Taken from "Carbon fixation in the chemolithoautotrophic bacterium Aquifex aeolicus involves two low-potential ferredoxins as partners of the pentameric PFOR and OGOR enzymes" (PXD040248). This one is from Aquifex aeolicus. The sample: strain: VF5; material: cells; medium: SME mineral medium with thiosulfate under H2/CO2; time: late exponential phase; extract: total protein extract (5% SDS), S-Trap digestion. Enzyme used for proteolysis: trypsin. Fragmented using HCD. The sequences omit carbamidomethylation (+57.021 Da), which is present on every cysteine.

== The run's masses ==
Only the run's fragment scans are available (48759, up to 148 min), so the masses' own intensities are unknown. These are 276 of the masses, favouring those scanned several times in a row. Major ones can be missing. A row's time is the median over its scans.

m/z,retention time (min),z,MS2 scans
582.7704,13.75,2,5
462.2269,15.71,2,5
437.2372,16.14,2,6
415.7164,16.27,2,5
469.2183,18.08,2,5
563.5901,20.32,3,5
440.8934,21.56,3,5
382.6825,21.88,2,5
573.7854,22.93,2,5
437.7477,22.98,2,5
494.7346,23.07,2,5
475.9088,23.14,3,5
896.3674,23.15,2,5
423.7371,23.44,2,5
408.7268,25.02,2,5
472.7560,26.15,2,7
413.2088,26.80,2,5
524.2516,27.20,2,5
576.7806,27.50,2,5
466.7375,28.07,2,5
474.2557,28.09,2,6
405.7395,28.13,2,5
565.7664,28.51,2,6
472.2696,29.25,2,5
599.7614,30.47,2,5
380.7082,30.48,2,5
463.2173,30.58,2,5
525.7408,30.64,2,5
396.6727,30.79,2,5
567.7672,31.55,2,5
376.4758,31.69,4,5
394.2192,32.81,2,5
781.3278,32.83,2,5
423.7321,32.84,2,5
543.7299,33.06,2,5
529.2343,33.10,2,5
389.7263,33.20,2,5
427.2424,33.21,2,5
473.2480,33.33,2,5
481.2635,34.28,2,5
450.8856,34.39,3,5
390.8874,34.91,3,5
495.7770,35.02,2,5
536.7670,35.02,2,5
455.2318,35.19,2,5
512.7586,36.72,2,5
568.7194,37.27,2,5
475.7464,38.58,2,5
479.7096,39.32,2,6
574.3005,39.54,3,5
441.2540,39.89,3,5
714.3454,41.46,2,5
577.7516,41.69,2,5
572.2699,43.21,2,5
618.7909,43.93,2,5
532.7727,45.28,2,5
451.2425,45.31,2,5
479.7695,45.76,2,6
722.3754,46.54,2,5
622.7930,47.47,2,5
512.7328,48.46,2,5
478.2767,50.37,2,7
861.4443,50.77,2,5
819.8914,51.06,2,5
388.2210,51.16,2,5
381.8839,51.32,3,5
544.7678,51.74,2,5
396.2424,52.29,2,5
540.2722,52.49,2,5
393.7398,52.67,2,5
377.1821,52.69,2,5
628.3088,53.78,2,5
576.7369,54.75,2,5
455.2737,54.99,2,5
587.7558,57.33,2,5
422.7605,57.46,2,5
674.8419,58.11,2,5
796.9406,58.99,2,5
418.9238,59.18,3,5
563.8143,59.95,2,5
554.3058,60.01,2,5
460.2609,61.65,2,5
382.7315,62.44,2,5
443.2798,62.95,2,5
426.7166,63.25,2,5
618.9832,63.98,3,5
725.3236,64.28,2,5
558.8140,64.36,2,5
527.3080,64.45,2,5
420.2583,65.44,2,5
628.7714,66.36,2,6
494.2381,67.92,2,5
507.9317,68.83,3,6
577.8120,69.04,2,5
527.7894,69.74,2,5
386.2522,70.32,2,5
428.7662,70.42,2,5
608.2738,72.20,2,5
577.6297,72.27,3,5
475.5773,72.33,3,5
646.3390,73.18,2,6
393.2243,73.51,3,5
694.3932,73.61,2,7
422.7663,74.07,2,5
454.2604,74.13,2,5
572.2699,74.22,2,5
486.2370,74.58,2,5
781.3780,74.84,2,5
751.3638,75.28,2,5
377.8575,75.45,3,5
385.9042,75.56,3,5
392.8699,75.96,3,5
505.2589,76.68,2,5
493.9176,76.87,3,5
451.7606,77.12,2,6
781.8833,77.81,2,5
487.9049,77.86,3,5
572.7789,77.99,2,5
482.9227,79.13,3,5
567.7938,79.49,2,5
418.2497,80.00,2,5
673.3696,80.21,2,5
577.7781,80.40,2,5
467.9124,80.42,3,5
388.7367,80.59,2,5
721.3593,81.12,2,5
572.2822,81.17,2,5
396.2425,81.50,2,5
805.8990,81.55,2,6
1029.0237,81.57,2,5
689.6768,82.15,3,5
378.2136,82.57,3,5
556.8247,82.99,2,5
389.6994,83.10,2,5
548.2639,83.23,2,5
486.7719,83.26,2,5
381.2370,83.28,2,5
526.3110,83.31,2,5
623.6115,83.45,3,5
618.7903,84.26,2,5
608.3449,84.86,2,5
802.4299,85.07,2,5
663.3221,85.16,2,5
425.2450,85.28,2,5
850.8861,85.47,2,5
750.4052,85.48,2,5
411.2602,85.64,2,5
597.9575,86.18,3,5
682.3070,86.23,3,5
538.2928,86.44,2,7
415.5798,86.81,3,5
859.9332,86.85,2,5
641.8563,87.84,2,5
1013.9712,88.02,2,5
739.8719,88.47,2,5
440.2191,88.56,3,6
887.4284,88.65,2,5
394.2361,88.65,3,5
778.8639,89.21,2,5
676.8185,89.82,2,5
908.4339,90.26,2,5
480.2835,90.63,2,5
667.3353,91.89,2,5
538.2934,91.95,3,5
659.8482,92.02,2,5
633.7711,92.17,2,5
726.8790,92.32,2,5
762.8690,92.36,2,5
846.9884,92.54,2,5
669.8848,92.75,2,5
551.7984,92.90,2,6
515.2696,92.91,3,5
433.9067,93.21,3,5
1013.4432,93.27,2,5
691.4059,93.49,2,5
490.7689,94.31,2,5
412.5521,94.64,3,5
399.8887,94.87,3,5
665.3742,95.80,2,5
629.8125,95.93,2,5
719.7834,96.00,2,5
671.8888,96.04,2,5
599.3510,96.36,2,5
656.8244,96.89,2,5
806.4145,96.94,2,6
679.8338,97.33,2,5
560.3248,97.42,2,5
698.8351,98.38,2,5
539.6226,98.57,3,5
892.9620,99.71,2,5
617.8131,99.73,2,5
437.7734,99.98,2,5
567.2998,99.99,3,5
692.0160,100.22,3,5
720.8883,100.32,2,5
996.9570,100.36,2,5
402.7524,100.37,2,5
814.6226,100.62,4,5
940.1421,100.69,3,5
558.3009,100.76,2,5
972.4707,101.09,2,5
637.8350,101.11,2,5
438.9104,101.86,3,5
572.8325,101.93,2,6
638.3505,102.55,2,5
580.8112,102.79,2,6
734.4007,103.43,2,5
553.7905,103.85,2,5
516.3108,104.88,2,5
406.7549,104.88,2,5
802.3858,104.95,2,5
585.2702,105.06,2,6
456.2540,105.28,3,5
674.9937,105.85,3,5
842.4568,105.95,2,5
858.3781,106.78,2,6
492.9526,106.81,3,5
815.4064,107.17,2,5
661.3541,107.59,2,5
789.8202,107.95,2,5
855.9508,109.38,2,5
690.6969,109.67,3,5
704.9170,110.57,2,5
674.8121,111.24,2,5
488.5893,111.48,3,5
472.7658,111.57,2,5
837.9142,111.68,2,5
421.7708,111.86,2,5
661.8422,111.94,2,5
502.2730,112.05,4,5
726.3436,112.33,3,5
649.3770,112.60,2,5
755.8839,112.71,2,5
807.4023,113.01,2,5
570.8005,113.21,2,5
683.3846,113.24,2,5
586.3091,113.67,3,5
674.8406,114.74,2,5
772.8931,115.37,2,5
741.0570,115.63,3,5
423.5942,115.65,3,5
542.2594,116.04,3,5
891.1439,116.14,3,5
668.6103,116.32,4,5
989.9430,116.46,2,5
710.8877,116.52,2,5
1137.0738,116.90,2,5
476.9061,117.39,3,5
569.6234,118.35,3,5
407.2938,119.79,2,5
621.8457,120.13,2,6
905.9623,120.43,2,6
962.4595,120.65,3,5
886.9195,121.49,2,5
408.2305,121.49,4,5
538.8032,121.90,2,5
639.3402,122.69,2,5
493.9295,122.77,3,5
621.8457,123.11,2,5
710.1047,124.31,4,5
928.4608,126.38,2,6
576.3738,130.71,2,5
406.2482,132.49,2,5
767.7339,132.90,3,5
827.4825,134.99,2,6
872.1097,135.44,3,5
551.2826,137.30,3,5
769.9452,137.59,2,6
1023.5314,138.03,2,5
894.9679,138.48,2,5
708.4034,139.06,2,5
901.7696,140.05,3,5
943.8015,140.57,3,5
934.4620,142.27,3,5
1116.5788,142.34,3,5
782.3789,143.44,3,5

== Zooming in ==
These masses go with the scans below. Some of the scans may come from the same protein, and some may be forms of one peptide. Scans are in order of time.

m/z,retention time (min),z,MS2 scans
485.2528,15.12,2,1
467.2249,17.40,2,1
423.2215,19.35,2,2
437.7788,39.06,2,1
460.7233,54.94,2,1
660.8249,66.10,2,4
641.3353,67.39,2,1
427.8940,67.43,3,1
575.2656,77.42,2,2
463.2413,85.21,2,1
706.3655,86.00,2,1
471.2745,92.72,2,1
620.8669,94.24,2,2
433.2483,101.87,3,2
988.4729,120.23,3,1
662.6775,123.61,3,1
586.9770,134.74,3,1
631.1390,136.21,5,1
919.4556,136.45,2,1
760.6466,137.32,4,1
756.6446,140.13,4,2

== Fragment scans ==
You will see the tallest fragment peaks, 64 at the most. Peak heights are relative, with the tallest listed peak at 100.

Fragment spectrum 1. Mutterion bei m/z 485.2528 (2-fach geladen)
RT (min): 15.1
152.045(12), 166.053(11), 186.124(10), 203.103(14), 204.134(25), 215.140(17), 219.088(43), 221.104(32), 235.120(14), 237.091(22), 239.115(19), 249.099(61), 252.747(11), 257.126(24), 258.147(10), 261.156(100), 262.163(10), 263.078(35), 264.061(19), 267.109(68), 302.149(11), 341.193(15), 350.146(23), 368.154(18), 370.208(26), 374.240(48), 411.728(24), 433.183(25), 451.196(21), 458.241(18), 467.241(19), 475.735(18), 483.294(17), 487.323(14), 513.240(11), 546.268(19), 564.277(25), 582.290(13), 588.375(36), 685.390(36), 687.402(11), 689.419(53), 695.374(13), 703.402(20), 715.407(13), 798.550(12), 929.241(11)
Fragment assignments: -
Sequence: unidentified

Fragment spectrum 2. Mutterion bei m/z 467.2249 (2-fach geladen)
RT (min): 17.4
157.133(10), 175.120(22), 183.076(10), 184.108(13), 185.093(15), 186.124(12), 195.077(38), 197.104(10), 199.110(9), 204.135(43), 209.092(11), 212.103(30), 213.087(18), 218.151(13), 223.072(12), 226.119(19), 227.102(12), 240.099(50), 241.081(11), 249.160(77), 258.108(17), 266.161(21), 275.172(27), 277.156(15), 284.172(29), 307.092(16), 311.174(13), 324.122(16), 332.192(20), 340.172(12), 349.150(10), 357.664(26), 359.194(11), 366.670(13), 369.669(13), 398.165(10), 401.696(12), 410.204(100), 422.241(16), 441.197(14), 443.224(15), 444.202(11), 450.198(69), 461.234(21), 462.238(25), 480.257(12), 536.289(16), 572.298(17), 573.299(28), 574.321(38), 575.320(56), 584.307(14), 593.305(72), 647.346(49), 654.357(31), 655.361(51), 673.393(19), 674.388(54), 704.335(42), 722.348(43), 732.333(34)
Fragment assignments:
* 184.11 = a2
* 186.12 = y2-H2O
* 195.08 = b2-NH3
* 204.14 = y2
* 212.10 = b2
* 275.17 = y3
* 324.12 = b3-NH3
* 398.17 = b4
* 410.20 = y8(2+)
* 422.24 = y4
* 536.29 = y5
* 593.31 = y6
* 704.34 = y7-H2O
* 722.35 = y7
Sequence: NPEGNFAGK (confidence 0.99)
Apparently also in the isolation window: EQVLENAK (2+), giving y2 218.15, b2 258.11, y3 332.19, y4 461.23, y5 574.32, y6 673.39

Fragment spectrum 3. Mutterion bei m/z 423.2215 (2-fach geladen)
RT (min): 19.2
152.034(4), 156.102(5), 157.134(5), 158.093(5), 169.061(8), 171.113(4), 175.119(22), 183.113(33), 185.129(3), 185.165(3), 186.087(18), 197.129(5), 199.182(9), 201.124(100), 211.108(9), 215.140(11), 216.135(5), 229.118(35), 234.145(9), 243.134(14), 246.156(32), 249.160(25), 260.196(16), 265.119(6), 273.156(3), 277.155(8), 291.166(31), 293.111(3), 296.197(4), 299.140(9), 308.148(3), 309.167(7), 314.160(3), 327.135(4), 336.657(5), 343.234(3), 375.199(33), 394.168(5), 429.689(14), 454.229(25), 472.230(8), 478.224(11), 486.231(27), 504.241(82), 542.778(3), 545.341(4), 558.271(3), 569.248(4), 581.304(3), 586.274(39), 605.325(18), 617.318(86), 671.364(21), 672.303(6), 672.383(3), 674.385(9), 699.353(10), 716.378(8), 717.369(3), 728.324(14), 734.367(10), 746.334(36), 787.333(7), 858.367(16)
Fragment assignments:
* 158.09 = y1-NH3
* 175.12 = y1
* 201.12 = a2
* 211.11 = b2-H2O
* 215.14 = IE-CO internal
* 229.12 = b2
* 243.13 = IE internal
* 246.16 = y2
* 309.17 = y5(2+)
* 375.20 = y3
* 486.23 = y4-H2O
* 504.24 = y4
Sequence: EVIEEAR (confidence 0.99)
Apparently also in the isolation window: GQIIADGHSTDR (3+), giving b2 186.09, y4 478.22, y6 672.30, y7 787.33, y8 858.37

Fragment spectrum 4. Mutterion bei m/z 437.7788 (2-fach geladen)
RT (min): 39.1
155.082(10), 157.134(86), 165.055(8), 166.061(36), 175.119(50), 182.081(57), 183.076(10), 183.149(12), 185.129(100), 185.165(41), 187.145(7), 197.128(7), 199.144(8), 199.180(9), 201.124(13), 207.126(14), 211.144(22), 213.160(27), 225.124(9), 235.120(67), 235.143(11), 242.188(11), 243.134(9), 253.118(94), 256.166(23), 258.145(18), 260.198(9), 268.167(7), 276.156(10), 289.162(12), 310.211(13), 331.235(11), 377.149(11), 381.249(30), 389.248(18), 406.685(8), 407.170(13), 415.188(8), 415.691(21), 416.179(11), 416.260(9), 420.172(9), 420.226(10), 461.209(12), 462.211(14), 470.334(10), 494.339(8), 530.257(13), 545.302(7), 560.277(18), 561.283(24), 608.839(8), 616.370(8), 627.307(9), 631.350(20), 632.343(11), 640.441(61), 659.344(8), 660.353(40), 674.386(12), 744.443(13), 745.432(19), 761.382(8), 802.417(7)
Fragment assignments: -
Sequence: not identified

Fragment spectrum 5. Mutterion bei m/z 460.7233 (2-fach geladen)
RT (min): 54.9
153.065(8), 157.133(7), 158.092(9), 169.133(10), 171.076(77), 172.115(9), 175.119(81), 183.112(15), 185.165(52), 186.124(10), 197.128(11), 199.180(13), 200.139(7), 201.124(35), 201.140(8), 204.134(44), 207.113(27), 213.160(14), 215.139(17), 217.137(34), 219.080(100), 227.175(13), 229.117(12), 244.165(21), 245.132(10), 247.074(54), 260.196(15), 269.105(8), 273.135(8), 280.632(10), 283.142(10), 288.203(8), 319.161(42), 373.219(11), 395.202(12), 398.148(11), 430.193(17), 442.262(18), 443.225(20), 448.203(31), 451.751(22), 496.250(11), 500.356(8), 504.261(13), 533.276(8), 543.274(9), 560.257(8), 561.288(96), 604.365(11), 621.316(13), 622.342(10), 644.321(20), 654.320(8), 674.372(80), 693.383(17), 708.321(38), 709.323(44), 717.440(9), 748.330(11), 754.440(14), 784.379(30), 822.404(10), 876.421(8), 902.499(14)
Fragment assignments:
* 186.12 = y2-H2O
* 204.13 = y2
* 219.08 = a2
* 247.07 = b2
* 319.16 = y3
* 430.19 = y4-H2O
* 448.20 = y4
* 543.27 = y5-H2O
* 561.29 = y5
* 674.37 = y6
Sequence: DMILEDGK (confidence 0.99)
Apparently also in the isolation window: VEEFKEDMPTR (3+), giving y1 175.12, b2 229.12, y3 373.22, y4 504.26, y6 748.33, y7 876.42

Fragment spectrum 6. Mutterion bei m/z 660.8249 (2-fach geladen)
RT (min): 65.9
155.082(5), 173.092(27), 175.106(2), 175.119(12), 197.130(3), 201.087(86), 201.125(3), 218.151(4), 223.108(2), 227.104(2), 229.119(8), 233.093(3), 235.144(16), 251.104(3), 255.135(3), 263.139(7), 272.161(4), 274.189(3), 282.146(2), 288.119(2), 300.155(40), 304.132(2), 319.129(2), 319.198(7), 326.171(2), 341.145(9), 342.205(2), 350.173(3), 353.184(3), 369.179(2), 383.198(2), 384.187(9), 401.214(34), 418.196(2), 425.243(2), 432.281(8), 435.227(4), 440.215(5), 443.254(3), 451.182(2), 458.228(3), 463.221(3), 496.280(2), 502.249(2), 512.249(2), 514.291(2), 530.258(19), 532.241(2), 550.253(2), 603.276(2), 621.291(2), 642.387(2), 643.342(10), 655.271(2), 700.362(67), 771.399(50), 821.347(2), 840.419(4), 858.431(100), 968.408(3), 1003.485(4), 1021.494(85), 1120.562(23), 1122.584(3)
Fragment assignments:
* 173.09 = a2
* 175.12 = y1
* 201.09 = b2
* 201.13 = EV-CO internal
* 223.11 = YS-CO internal
* 227.10 = EP internal
* 229.12 = EV internal
* 233.09 = YS-H2O internal
* 235.14 = VY-CO internal
* 251.10 = YS internal
* 263.14 = VY internal
* 272.16 = a3
* 282.15 = b3-H2O
* 300.16 = b3
* 350.17 = VYS internal
* 384.19 = y3-NH3
* 401.21 = y3
* 463.22 = b4
* 502.25 = y9-H2O(2+)
* 512.25 = y4-H2O
* 530.26 = y4
* 532.24 = b5-H2O
* 550.25 = b5
* 603.28 = b6-H2O
* 621.29 = b6
* 643.34 = y5
* 700.36 = y6
* 771.40 = y7
* 840.42 = y8-H2O
* 858.43 = y8
* 1003.49 = y9-H2O
* 1021.49 = y9
* 1120.56 = y10
Sequence: AEVYSAGLEPER (confidence 0.99)

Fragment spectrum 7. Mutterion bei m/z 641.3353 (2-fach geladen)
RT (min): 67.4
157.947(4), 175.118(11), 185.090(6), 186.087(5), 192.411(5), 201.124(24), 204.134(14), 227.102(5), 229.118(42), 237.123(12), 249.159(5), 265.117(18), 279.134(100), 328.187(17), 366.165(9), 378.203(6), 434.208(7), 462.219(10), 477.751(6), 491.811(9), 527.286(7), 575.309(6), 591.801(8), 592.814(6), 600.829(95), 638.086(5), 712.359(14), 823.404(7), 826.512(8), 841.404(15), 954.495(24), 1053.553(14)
Fragment assignments:
* 201.12 = a2
* 204.13 = y2
* 229.12 = b2
* 328.19 = b3
* 462.22 = y4
* 477.75 = y8(2+)
* 527.29 = y9(2+)
* 575.31 = y5
* 591.80 = y10(2+)
* 712.36 = y6
* 823.40 = y7-H2O
* 841.40 = y7
* 954.50 = y8
* 1053.55 = y9
Sequence: VEVLEHIEEGK (confidence 0.99)

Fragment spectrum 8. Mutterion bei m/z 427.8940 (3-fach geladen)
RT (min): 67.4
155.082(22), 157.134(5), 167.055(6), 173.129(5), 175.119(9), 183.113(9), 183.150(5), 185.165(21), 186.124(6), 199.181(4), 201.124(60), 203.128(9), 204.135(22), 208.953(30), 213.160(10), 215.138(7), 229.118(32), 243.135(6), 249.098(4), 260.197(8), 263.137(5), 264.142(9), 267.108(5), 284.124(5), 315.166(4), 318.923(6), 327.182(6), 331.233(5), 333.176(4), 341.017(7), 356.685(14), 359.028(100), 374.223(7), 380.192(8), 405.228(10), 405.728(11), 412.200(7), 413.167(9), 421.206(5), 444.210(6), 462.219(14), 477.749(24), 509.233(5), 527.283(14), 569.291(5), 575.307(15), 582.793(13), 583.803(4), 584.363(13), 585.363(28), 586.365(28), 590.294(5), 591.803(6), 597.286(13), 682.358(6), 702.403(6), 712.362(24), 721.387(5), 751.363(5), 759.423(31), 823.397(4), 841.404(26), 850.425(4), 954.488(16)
Same neutral mass as scan 7, in a different charge state and at about the same time. Shared peaks include that scan's y4, y5, y6, y7, y8, y8(2+), y9(2+) and y10(2+).
Fragment assignments:
* 186.12 = y2-H2O
* 201.12 = a2
* 204.14 = y2
* 229.12 = b2
* 315.17 = y3-H2O
* 333.18 = y3
* 356.69 = y6(2+)
* 380.19 = LEH internal
* 412.20 = y7-H2O(2+)
* 421.21 = y7(2+)
* 444.21 = y4-H2O
* 462.22 = y4
* 477.75 = y8(2+)
* 509.23 = EHIE internal
* 527.28 = y9(2+)
* 575.31 = y5
* 582.79 = y10-H2O(2+)
* 591.80 = y10(2+)
* 712.36 = y6
* 823.40 = y7-H2O
* 841.40 = y7
* 954.49 = y8
Sequence: VEVLEHIEEGK (confidence 0.99)

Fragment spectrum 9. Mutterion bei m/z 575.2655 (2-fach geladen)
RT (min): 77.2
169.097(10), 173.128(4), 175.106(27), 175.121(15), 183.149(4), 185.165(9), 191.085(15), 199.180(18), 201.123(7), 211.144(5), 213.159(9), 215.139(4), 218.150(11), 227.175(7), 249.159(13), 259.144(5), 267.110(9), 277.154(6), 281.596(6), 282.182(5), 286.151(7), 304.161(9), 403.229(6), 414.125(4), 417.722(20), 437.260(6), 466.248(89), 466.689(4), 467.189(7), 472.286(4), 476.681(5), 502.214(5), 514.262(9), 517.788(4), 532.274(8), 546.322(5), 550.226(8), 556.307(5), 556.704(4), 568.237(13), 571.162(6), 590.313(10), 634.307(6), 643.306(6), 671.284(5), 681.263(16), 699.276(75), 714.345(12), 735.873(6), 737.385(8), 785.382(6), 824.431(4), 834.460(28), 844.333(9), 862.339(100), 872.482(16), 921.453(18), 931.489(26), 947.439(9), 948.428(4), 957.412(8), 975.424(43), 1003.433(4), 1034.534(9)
Fragment assignments:
* 175.11 = y2
* 267.11 = b2
* 467.19 = b4
* 550.23 = b5-H2O
* 568.24 = b5
* 671.28 = a6
* 681.26 = b6-H2O
* 699.28 = b6
* 844.33 = b7-H2O
* 862.34 = b7
* 957.41 = b8-H2O
* 975.42 = b8
Sequence: HEAETMYLVG (confidence 0.99)

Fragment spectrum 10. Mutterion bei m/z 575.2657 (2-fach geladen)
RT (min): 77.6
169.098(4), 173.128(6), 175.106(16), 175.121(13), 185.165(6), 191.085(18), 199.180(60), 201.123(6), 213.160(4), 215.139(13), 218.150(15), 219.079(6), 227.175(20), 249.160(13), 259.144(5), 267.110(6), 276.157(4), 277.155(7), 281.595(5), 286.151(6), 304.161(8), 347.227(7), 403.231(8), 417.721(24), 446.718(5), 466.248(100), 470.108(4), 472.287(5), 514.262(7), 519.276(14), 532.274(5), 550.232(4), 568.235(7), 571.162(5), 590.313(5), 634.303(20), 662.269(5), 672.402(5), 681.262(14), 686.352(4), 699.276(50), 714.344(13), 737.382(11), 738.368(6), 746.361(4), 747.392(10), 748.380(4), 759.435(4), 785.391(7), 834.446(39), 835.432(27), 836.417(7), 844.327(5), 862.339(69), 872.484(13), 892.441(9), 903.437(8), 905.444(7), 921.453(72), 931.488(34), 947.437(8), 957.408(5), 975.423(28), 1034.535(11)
The same precursor as scan 9 and at about the same time. Shared peaks include scan 9's b2, b5, b6, b7, b8 and y2.
Fragment assignments:
* 175.11 = y2
* 267.11 = b2
* 568.24 = b5
* 681.26 = b6-H2O
* 699.28 = b6
* 844.33 = b7-H2O
* 862.34 = b7
* 957.41 = b8-H2O
* 975.42 = b8
Sequence: HEAETMYLVG (confidence 0.99)

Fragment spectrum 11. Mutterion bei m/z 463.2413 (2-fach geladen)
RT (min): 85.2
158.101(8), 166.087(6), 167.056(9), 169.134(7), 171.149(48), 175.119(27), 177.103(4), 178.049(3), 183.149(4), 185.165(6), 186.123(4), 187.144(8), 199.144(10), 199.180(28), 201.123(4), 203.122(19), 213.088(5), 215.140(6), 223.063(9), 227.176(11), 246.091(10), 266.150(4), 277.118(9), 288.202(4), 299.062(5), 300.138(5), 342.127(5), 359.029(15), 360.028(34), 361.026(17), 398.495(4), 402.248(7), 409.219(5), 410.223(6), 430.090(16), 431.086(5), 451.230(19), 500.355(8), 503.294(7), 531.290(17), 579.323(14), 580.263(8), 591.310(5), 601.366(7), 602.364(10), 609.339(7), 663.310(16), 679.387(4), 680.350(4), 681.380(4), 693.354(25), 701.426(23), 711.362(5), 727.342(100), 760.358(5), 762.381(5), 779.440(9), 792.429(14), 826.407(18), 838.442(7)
Fragment assignments:
* 171.15 = a2
* 175.12 = y1
* 199.14 = b2
* 451.23 = y3
* 727.34 = y5
* 826.41 = y6
Sequence: VVFEFER (confidence 0.99)

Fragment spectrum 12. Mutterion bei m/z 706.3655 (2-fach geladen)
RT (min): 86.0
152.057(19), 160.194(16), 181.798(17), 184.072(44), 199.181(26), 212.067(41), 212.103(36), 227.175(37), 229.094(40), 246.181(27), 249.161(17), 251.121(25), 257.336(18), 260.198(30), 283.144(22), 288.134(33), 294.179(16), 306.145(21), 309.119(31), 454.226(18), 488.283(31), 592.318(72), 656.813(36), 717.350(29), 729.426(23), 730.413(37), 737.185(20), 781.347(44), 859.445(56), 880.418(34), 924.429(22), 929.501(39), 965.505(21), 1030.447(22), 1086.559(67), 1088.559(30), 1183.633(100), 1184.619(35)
Fragment assignments:
* 212.07 = b2-NH3
* 229.09 = b2
* 260.20 = y2
* 309.12 = b3-NH3
* 592.32 = y10(2+)
* 730.41 = y6
* 859.45 = y7
* 1086.56 = y9
* 1183.63 = y10
Sequence: NNPNLENLQDLK (confidence 0.70)

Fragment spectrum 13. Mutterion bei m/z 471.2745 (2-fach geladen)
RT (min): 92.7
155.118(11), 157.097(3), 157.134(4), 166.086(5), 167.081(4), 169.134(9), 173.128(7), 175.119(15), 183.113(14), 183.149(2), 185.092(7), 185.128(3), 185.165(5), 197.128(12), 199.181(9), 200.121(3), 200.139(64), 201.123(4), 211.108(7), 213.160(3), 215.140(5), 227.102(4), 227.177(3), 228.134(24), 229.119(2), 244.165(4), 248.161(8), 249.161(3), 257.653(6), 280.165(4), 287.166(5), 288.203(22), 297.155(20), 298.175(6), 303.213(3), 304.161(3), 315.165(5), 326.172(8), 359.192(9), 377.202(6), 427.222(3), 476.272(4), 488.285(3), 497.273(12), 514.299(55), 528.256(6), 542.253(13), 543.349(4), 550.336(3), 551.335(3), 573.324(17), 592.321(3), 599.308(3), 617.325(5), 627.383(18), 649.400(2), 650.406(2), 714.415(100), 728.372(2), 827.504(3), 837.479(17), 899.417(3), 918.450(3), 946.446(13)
Fragment assignments:
* 173.13 = LS-CO internal
* 175.12 = y1
* 183.11 = LS-H2O internal
* 200.14 = a2
* 201.12 = LS internal
* 211.11 = b2-NH3
* 227.10 = PE internal
* 228.13 = b2
* 257.65 = y4(2+)
* 280.17 = SIP-H2O internal
* 288.20 = y2
* 297.16 = b3-H2O
* 298.18 = SIP internal
* 315.17 = b3
* 427.22 = SIPE internal
* 497.27 = y4-NH3
* 514.30 = y4
* 627.38 = y5
* 714.42 = y6
* 827.50 = y7
Sequence: NLSIPELR (confidence 0.99)

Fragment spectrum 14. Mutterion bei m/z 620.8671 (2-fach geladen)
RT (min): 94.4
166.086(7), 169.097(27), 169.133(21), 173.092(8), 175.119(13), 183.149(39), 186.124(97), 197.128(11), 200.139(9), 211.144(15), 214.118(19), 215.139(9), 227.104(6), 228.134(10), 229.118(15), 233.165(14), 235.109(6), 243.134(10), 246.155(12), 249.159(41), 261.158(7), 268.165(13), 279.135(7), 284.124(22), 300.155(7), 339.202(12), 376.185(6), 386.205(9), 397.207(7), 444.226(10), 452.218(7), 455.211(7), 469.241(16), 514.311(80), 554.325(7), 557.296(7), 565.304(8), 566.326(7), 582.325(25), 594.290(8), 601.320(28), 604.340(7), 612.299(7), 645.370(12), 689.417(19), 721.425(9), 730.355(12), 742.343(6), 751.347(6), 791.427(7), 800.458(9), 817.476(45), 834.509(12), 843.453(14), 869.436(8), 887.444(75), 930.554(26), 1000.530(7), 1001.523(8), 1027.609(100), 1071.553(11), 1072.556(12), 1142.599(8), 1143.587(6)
Fragment assignments:
* 186.12 = a2
* 214.12 = b2
* 339.20 = PLQ internal
* 514.31 = y9(2+)
* 566.33 = PLQNL internal
* 689.42 = y6
* 800.46 = y7-NH3
* 817.48 = y7
* 930.55 = y8
* 1027.61 = y9
Sequence: NVPLQNLTTIK (confidence 0.90)

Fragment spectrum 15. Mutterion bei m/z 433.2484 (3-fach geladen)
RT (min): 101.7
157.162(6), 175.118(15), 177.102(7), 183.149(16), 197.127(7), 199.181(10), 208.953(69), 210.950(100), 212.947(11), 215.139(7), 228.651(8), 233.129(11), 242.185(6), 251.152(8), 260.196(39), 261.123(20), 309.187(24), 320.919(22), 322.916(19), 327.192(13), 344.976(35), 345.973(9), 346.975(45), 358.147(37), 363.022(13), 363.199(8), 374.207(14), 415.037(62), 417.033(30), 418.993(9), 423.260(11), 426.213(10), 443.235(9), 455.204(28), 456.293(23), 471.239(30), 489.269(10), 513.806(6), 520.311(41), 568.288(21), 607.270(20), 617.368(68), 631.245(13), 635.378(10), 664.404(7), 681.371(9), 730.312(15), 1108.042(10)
Fragment assignments:
* 242.19 = y2-H2O
* 260.20 = y2
* 309.19 = y5(2+)
* 358.15 = b3
* 374.21 = PYL internal
* 423.26 = y3
* 471.24 = b4
* 520.31 = y4
* 568.29 = b5
* 617.37 = y5
* 681.37 = b6
Sequence: YGHIPIPPYLK (confidence 0.99)

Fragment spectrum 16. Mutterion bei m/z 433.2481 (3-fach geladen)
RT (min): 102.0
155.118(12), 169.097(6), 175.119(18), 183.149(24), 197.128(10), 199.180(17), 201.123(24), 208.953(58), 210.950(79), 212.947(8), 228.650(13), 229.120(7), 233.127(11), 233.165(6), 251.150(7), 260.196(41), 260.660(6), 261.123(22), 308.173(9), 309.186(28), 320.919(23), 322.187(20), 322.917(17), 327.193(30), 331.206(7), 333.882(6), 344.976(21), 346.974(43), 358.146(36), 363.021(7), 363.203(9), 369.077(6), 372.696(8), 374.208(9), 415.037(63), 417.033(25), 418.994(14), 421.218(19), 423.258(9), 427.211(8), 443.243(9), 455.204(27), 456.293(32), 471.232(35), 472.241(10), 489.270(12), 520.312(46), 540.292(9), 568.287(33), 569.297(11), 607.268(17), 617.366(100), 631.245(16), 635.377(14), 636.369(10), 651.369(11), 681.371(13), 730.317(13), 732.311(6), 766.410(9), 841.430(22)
Same precursor as scan 15 and at about the same time. Recurring here: scan 15's b4, b5, b6, y2, y3, y4, y5 and y5(2+).
Fragment assignments:
* 260.20 = y2
* 260.66 = y4(2+)
* 308.17 = GHI internal
* 309.19 = y5(2+)
* 374.21 = PYL internal
* 423.26 = y3
* 471.23 = b4
* 520.31 = y4
* 540.29 = a5
* 568.29 = b5
* 617.37 = y5
* 681.37 = b6
Sequence: YGHIPIPPYLK (confidence 0.99)

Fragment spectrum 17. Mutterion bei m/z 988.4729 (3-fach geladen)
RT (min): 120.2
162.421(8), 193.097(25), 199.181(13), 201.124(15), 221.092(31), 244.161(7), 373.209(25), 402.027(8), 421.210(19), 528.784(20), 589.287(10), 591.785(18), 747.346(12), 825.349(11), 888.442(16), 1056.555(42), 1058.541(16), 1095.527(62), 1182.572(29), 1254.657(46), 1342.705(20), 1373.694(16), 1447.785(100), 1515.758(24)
Fragment assignments: -
Sequence: unknown

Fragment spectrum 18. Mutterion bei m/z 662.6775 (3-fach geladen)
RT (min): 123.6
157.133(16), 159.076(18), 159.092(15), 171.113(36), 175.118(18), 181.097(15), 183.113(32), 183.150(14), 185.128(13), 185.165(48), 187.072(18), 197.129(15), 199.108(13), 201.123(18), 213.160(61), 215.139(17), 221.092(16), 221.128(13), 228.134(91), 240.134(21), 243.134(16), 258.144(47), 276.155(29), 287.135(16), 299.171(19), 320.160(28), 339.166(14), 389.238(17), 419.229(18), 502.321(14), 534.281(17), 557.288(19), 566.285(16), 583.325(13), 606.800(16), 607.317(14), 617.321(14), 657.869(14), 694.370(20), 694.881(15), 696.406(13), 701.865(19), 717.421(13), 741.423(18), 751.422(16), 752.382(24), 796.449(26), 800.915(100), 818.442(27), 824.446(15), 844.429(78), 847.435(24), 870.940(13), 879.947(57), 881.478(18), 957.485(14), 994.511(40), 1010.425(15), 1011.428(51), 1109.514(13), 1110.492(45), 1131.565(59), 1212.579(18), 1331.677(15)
Fragment assignments:
* 159.08 = AS internal
* 171.11 = AV internal
* 181.10 = PT-H2O internal
* 183.11 = SL-H2O internal
* 199.11 = PT internal
* 201.12 = SL internal
* 215.14 = EL-CO internal
* 228.13 = b3
* 243.13 = EL internal
* 258.14 = y2-H2O
* 276.16 = y2
* 299.17 = b4
* 389.24 = y3
* 502.32 = y4
* 557.29 = y9-H2O(2+)
* 566.29 = y9(2+)
* 607.32 = PTASLH internal
* 701.87 = y12(2+)
* 752.38 = y13(2+)
* 800.92 = y14(2+)
* 844.43 = y15(2+)
* 847.44 = y7
* 870.94 = y16-H2O(2+)
* 879.95 = y16(2+)
* 994.51 = y8
* 1131.57 = y9
* 1331.68 = y11
Sequence: GAVASPTASLHFSEELLEK (confidence 0.99)

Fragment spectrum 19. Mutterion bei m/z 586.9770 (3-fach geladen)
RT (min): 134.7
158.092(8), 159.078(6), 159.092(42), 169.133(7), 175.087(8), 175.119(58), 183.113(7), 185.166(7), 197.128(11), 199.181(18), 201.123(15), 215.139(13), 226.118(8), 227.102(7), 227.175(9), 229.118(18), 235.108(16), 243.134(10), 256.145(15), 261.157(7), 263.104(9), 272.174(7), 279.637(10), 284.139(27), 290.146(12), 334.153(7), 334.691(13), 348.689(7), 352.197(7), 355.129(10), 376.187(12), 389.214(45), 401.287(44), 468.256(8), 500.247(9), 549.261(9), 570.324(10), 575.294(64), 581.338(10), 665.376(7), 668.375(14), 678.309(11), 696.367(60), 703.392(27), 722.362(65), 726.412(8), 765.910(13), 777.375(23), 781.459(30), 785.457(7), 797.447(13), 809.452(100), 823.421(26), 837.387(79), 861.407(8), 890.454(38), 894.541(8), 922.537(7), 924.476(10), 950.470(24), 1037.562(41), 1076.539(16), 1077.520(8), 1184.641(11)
Fragment assignments:
* 158.09 = y1-NH3
* 159.09 = immonium W
* 169.13 = PV-CO internal
* 175.12 = y1
* 197.13 = PV internal
* 199.18 = II-CO internal
* 201.12 = a2
* 227.18 = II internal
* 229.12 = b2
* 235.11 = DF-CO internal
* 263.10 = DF internal
* 279.64 = y4-NH3(2+)
* 290.15 = y2
* 334.15 = FW internal
* 348.69 = b6(2+)
* 376.19 = IDF internal
* 389.21 = y3
* 468.26 = DRPV internal
* 500.25 = b4
* 575.29 = y4
* 668.38 = a6
* 696.37 = b6
* 722.36 = y5
* 765.91 = y12(2+)
* 781.46 = a7
* 809.45 = b7
* 823.42 = y13(2+)
* 837.39 = y6
* 894.54 = a8
* 922.54 = b8
* 950.47 = y7
* 1037.56 = b9
* 1184.64 = b10
Sequence: IDDRPVIIDFWVDR (confidence 0.99)

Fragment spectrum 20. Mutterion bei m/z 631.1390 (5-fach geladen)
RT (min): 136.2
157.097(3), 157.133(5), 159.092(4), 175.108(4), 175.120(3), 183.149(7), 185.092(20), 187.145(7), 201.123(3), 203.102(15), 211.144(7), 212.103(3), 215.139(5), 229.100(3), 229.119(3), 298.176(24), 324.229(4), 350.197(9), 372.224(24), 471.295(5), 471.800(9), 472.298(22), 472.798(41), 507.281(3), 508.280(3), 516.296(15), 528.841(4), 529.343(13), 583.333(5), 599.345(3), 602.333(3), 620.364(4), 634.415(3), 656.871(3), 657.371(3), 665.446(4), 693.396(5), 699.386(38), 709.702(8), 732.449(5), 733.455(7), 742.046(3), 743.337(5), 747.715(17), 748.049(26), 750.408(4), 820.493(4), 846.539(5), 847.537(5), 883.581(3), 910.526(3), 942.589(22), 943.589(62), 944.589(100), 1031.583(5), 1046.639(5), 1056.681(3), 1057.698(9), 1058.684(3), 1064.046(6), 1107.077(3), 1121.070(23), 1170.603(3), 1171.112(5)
Fragment assignments:
* 159.09 = immonium W
* 350.20 = y7(2+)
* 372.22 = y4
* 471.30 = y5
* 583.33 = b10(2+)
* 602.33 = y6
* 656.87 = b11(2+)
* 657.37 = b11(2+)+i
* 699.39 = y7
* 709.70 = b17(3+)
* 747.72 = b18(3+)
* 748.05 = b18(3+)+i
* 1064.05 = b17(2+)
* 1121.07 = b18(2+)
* 1170.60 = b19(2+)
* 1171.11 = b19(2+)+i
Sequence: KIDDRPVIIDFWVDREENVLPMVPAGK (confidence 0.90)

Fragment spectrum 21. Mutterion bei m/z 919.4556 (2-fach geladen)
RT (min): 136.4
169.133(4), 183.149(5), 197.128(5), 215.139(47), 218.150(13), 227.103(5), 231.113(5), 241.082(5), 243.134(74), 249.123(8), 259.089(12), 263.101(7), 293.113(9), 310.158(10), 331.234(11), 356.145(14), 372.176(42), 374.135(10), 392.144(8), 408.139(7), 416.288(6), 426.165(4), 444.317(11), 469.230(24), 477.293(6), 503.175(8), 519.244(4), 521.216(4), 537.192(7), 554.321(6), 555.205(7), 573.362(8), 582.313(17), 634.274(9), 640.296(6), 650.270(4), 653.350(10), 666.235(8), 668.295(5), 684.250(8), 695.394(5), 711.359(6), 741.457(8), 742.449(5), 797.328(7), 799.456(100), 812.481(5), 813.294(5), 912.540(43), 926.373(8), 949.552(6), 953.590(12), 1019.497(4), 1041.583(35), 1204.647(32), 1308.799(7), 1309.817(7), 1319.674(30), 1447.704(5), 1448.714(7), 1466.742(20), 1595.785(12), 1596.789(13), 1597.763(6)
Fragment assignments:
* 215.14 = a2
* 218.15 = y2
* 227.10 = PE internal
* 243.13 = b2
* 263.10 = FD internal
* 293.11 = YE internal
* 331.23 = y3
* 356.15 = PEE internal
* 372.18 = b3
* 374.14 = EFD-H2O internal
* 392.14 = EFD internal
* 408.14 = DYE internal
* 426.17 = FDY internal
* 444.32 = y4
* 469.23 = ELPE internal
* 519.24 = b4
* 555.21 = EFDY internal
* 573.36 = y5
* 582.31 = PEELI internal
* 634.27 = b5
* 653.35 = PEELIA internal
* 797.33 = b6
* 799.46 = y7
* 912.54 = y8
* 926.37 = b7
* 1041.58 = y9
* 1204.65 = y10
* 1319.67 = y11
* 1466.74 = y12
* 1595.79 = y13
* 1596.79 = y13+i
Sequence: IEEFDYELPEELIAK (confidence 0.99)

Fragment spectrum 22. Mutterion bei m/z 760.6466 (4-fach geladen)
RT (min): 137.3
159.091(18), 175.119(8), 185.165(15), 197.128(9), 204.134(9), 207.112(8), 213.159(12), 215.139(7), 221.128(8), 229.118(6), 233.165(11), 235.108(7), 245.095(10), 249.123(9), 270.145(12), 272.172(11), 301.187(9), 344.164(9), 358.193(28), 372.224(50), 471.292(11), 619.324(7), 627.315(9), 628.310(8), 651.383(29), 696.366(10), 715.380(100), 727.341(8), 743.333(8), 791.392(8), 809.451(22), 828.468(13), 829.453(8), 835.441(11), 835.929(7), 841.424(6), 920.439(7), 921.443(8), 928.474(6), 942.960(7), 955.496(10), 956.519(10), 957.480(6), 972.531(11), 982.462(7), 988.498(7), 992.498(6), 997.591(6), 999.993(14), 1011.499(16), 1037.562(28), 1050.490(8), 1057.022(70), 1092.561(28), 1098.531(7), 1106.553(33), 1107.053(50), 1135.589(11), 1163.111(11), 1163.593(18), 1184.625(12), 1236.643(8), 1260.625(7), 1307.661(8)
Against scan 19, the neutral mass is about 1280.65 Da heavier. The peaks in common include scan 19's b2, b6, b7, b9 and b10.
Fragment assignments:
* 159.09 = immonium W
* 185.17 = VI-CO internal
* 197.13 = PV internal
* 204.13 = y2
* 213.16 = VI internal
* 229.12 = b2
* 245.10 = PM[Oxidation] internal
* 344.16 = PM[Oxidation]V internal
* 358.19 = y7(2+)
* 372.22 = y4
* 471.29 = y5
* 619.32 = y16(3+)
* 651.38 = y7-CH4SO
* 696.37 = b6
* 715.38 = y7
* 809.45 = b7
* 828.47 = y8
* 928.47 = y16(2+)
* 999.99 = b16(2+)
* 1037.56 = b9
* 1057.02 = b17(2+)
* 1106.55 = b18(2+)
* 1107.05 = y19-H2O(2+)
* 1163.59 = y20-H2O(2+)
* 1184.63 = b10
Sequence: IDDRPVIIDFWVDREENVLPM[Oxidation]VPAGK (confidence 0.99)

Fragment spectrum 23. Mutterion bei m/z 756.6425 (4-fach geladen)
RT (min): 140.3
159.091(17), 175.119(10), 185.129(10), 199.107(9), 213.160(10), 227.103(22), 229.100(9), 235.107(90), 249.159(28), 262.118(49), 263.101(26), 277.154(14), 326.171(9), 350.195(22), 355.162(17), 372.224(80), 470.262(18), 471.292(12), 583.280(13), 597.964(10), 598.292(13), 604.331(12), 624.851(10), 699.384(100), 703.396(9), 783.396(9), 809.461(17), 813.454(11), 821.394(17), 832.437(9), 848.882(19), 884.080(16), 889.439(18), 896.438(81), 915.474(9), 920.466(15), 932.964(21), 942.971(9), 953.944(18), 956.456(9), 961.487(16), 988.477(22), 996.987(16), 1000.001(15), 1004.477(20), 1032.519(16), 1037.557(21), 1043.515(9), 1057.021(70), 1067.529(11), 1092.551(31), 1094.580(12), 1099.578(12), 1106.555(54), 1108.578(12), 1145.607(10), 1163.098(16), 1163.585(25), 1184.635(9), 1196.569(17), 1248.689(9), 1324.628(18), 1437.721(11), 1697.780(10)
Relative to scan 22, the neutral mass is about 16.02 Da lighter. Recurring here: that scan's b9, b10, b16(2+), b17(2+), b18(2+), y4 and y5. Moved by the same mass, divided by the ion's charge: scan 22's y16(2+) to 920.47.
Fragment assignments:
* 159.09 = immonium W
* 350.20 = y7(2+)
* 372.22 = y4
* 471.29 = y5
* 699.38 = y7
* 920.47 = y16(2+)
* 1000.00 = b16(2+)
* 1037.56 = b9
* 1057.02 = b17(2+)
* 1106.56 = b18(2+)
* 1163.10 = b19(2+)
* 1184.64 = b10
Sequence: IDDRPVIIDFWVDREENVLPMVPAGK (confidence 0.90)
Apparently also in the isolation window: DFTDPEQIQEFVTHSWYK (3+), giving b2 263.10, y6 821.39, y8 1067.53, y9 1196.57, y10 1324.63, y11 1437.72

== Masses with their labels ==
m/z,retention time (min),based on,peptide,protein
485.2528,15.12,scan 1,unknown,-
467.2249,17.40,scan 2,NPEGNFAGK,murB
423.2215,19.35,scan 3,EVIEEAR,ilvB
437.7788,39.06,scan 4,unknown,-
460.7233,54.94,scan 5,DMILEDGK,ilvB
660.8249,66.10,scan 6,AEVYSAGLEPER,Phosphotyrosine protein phosphatase I domain-containing protein (O66881)
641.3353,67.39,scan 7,VEVLEHIEEGK,queA
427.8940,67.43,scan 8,VEVLEHIEEGK,queA
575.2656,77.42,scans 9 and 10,HEAETMYLVG,ilvB
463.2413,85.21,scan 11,VVFEFER,murB
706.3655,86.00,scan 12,NNPNLENLQDLK (uncertain),"recG, if the peptide is right"
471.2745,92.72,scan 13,NLSIPELR,Phosphotyrosine protein phosphatase I domain-containing protein (O66881)
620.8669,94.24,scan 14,NVPLQNLTTIK,murB
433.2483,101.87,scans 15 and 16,YGHIPIPPYLK,queA
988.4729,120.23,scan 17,unknown,-
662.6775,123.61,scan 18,GAVASPTASLHFSEELLEK,queA
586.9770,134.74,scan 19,IDDRPVIIDFWVDR,ilvB
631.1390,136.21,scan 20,KIDDRPVIIDFWVDREENVLPMVPAGK,ilvB
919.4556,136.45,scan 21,IEEFDYELPEELIAK,queA
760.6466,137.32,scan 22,IDDRPVIIDFWVDREENVLPM[Oxidation]VPAGK,ilvB
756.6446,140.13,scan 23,IDDRPVIIDFWVDREENVLPMVPAGK,ilvB

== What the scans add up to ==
- Scans 2, 11 and 14: 3 peptides of UDP-N-acetylenolpyruvoylglucosamine reductase (murB, O66805). These scans cover residues 6-16, 175-181 and 214-222 of its 297 residues.
- Scans 3, 5, 9, 10, 19, 20, 22 and 23: 6 peptides of Acetolactate synthase (ilvB, O66759). These scans cover residues 529-562, 566-573 and 576-585 of its 585 residues.
- Scans 6 and 13: 2 peptides of Phosphotyrosine protein phosphatase I domain-containing protein (aq_635, O66881). These scans cover residues 32-43 and 109-116 of its 142 residues.
- Scans 7, 8, 15, 16, 18 and 21: 4 peptides of S-adenosylmethionine:tRNA ribosyltransferase-isomerase (queA, O67043). These scans cover residues 3-17, 114-124, 141-151 and 171-189 of its 334 residues.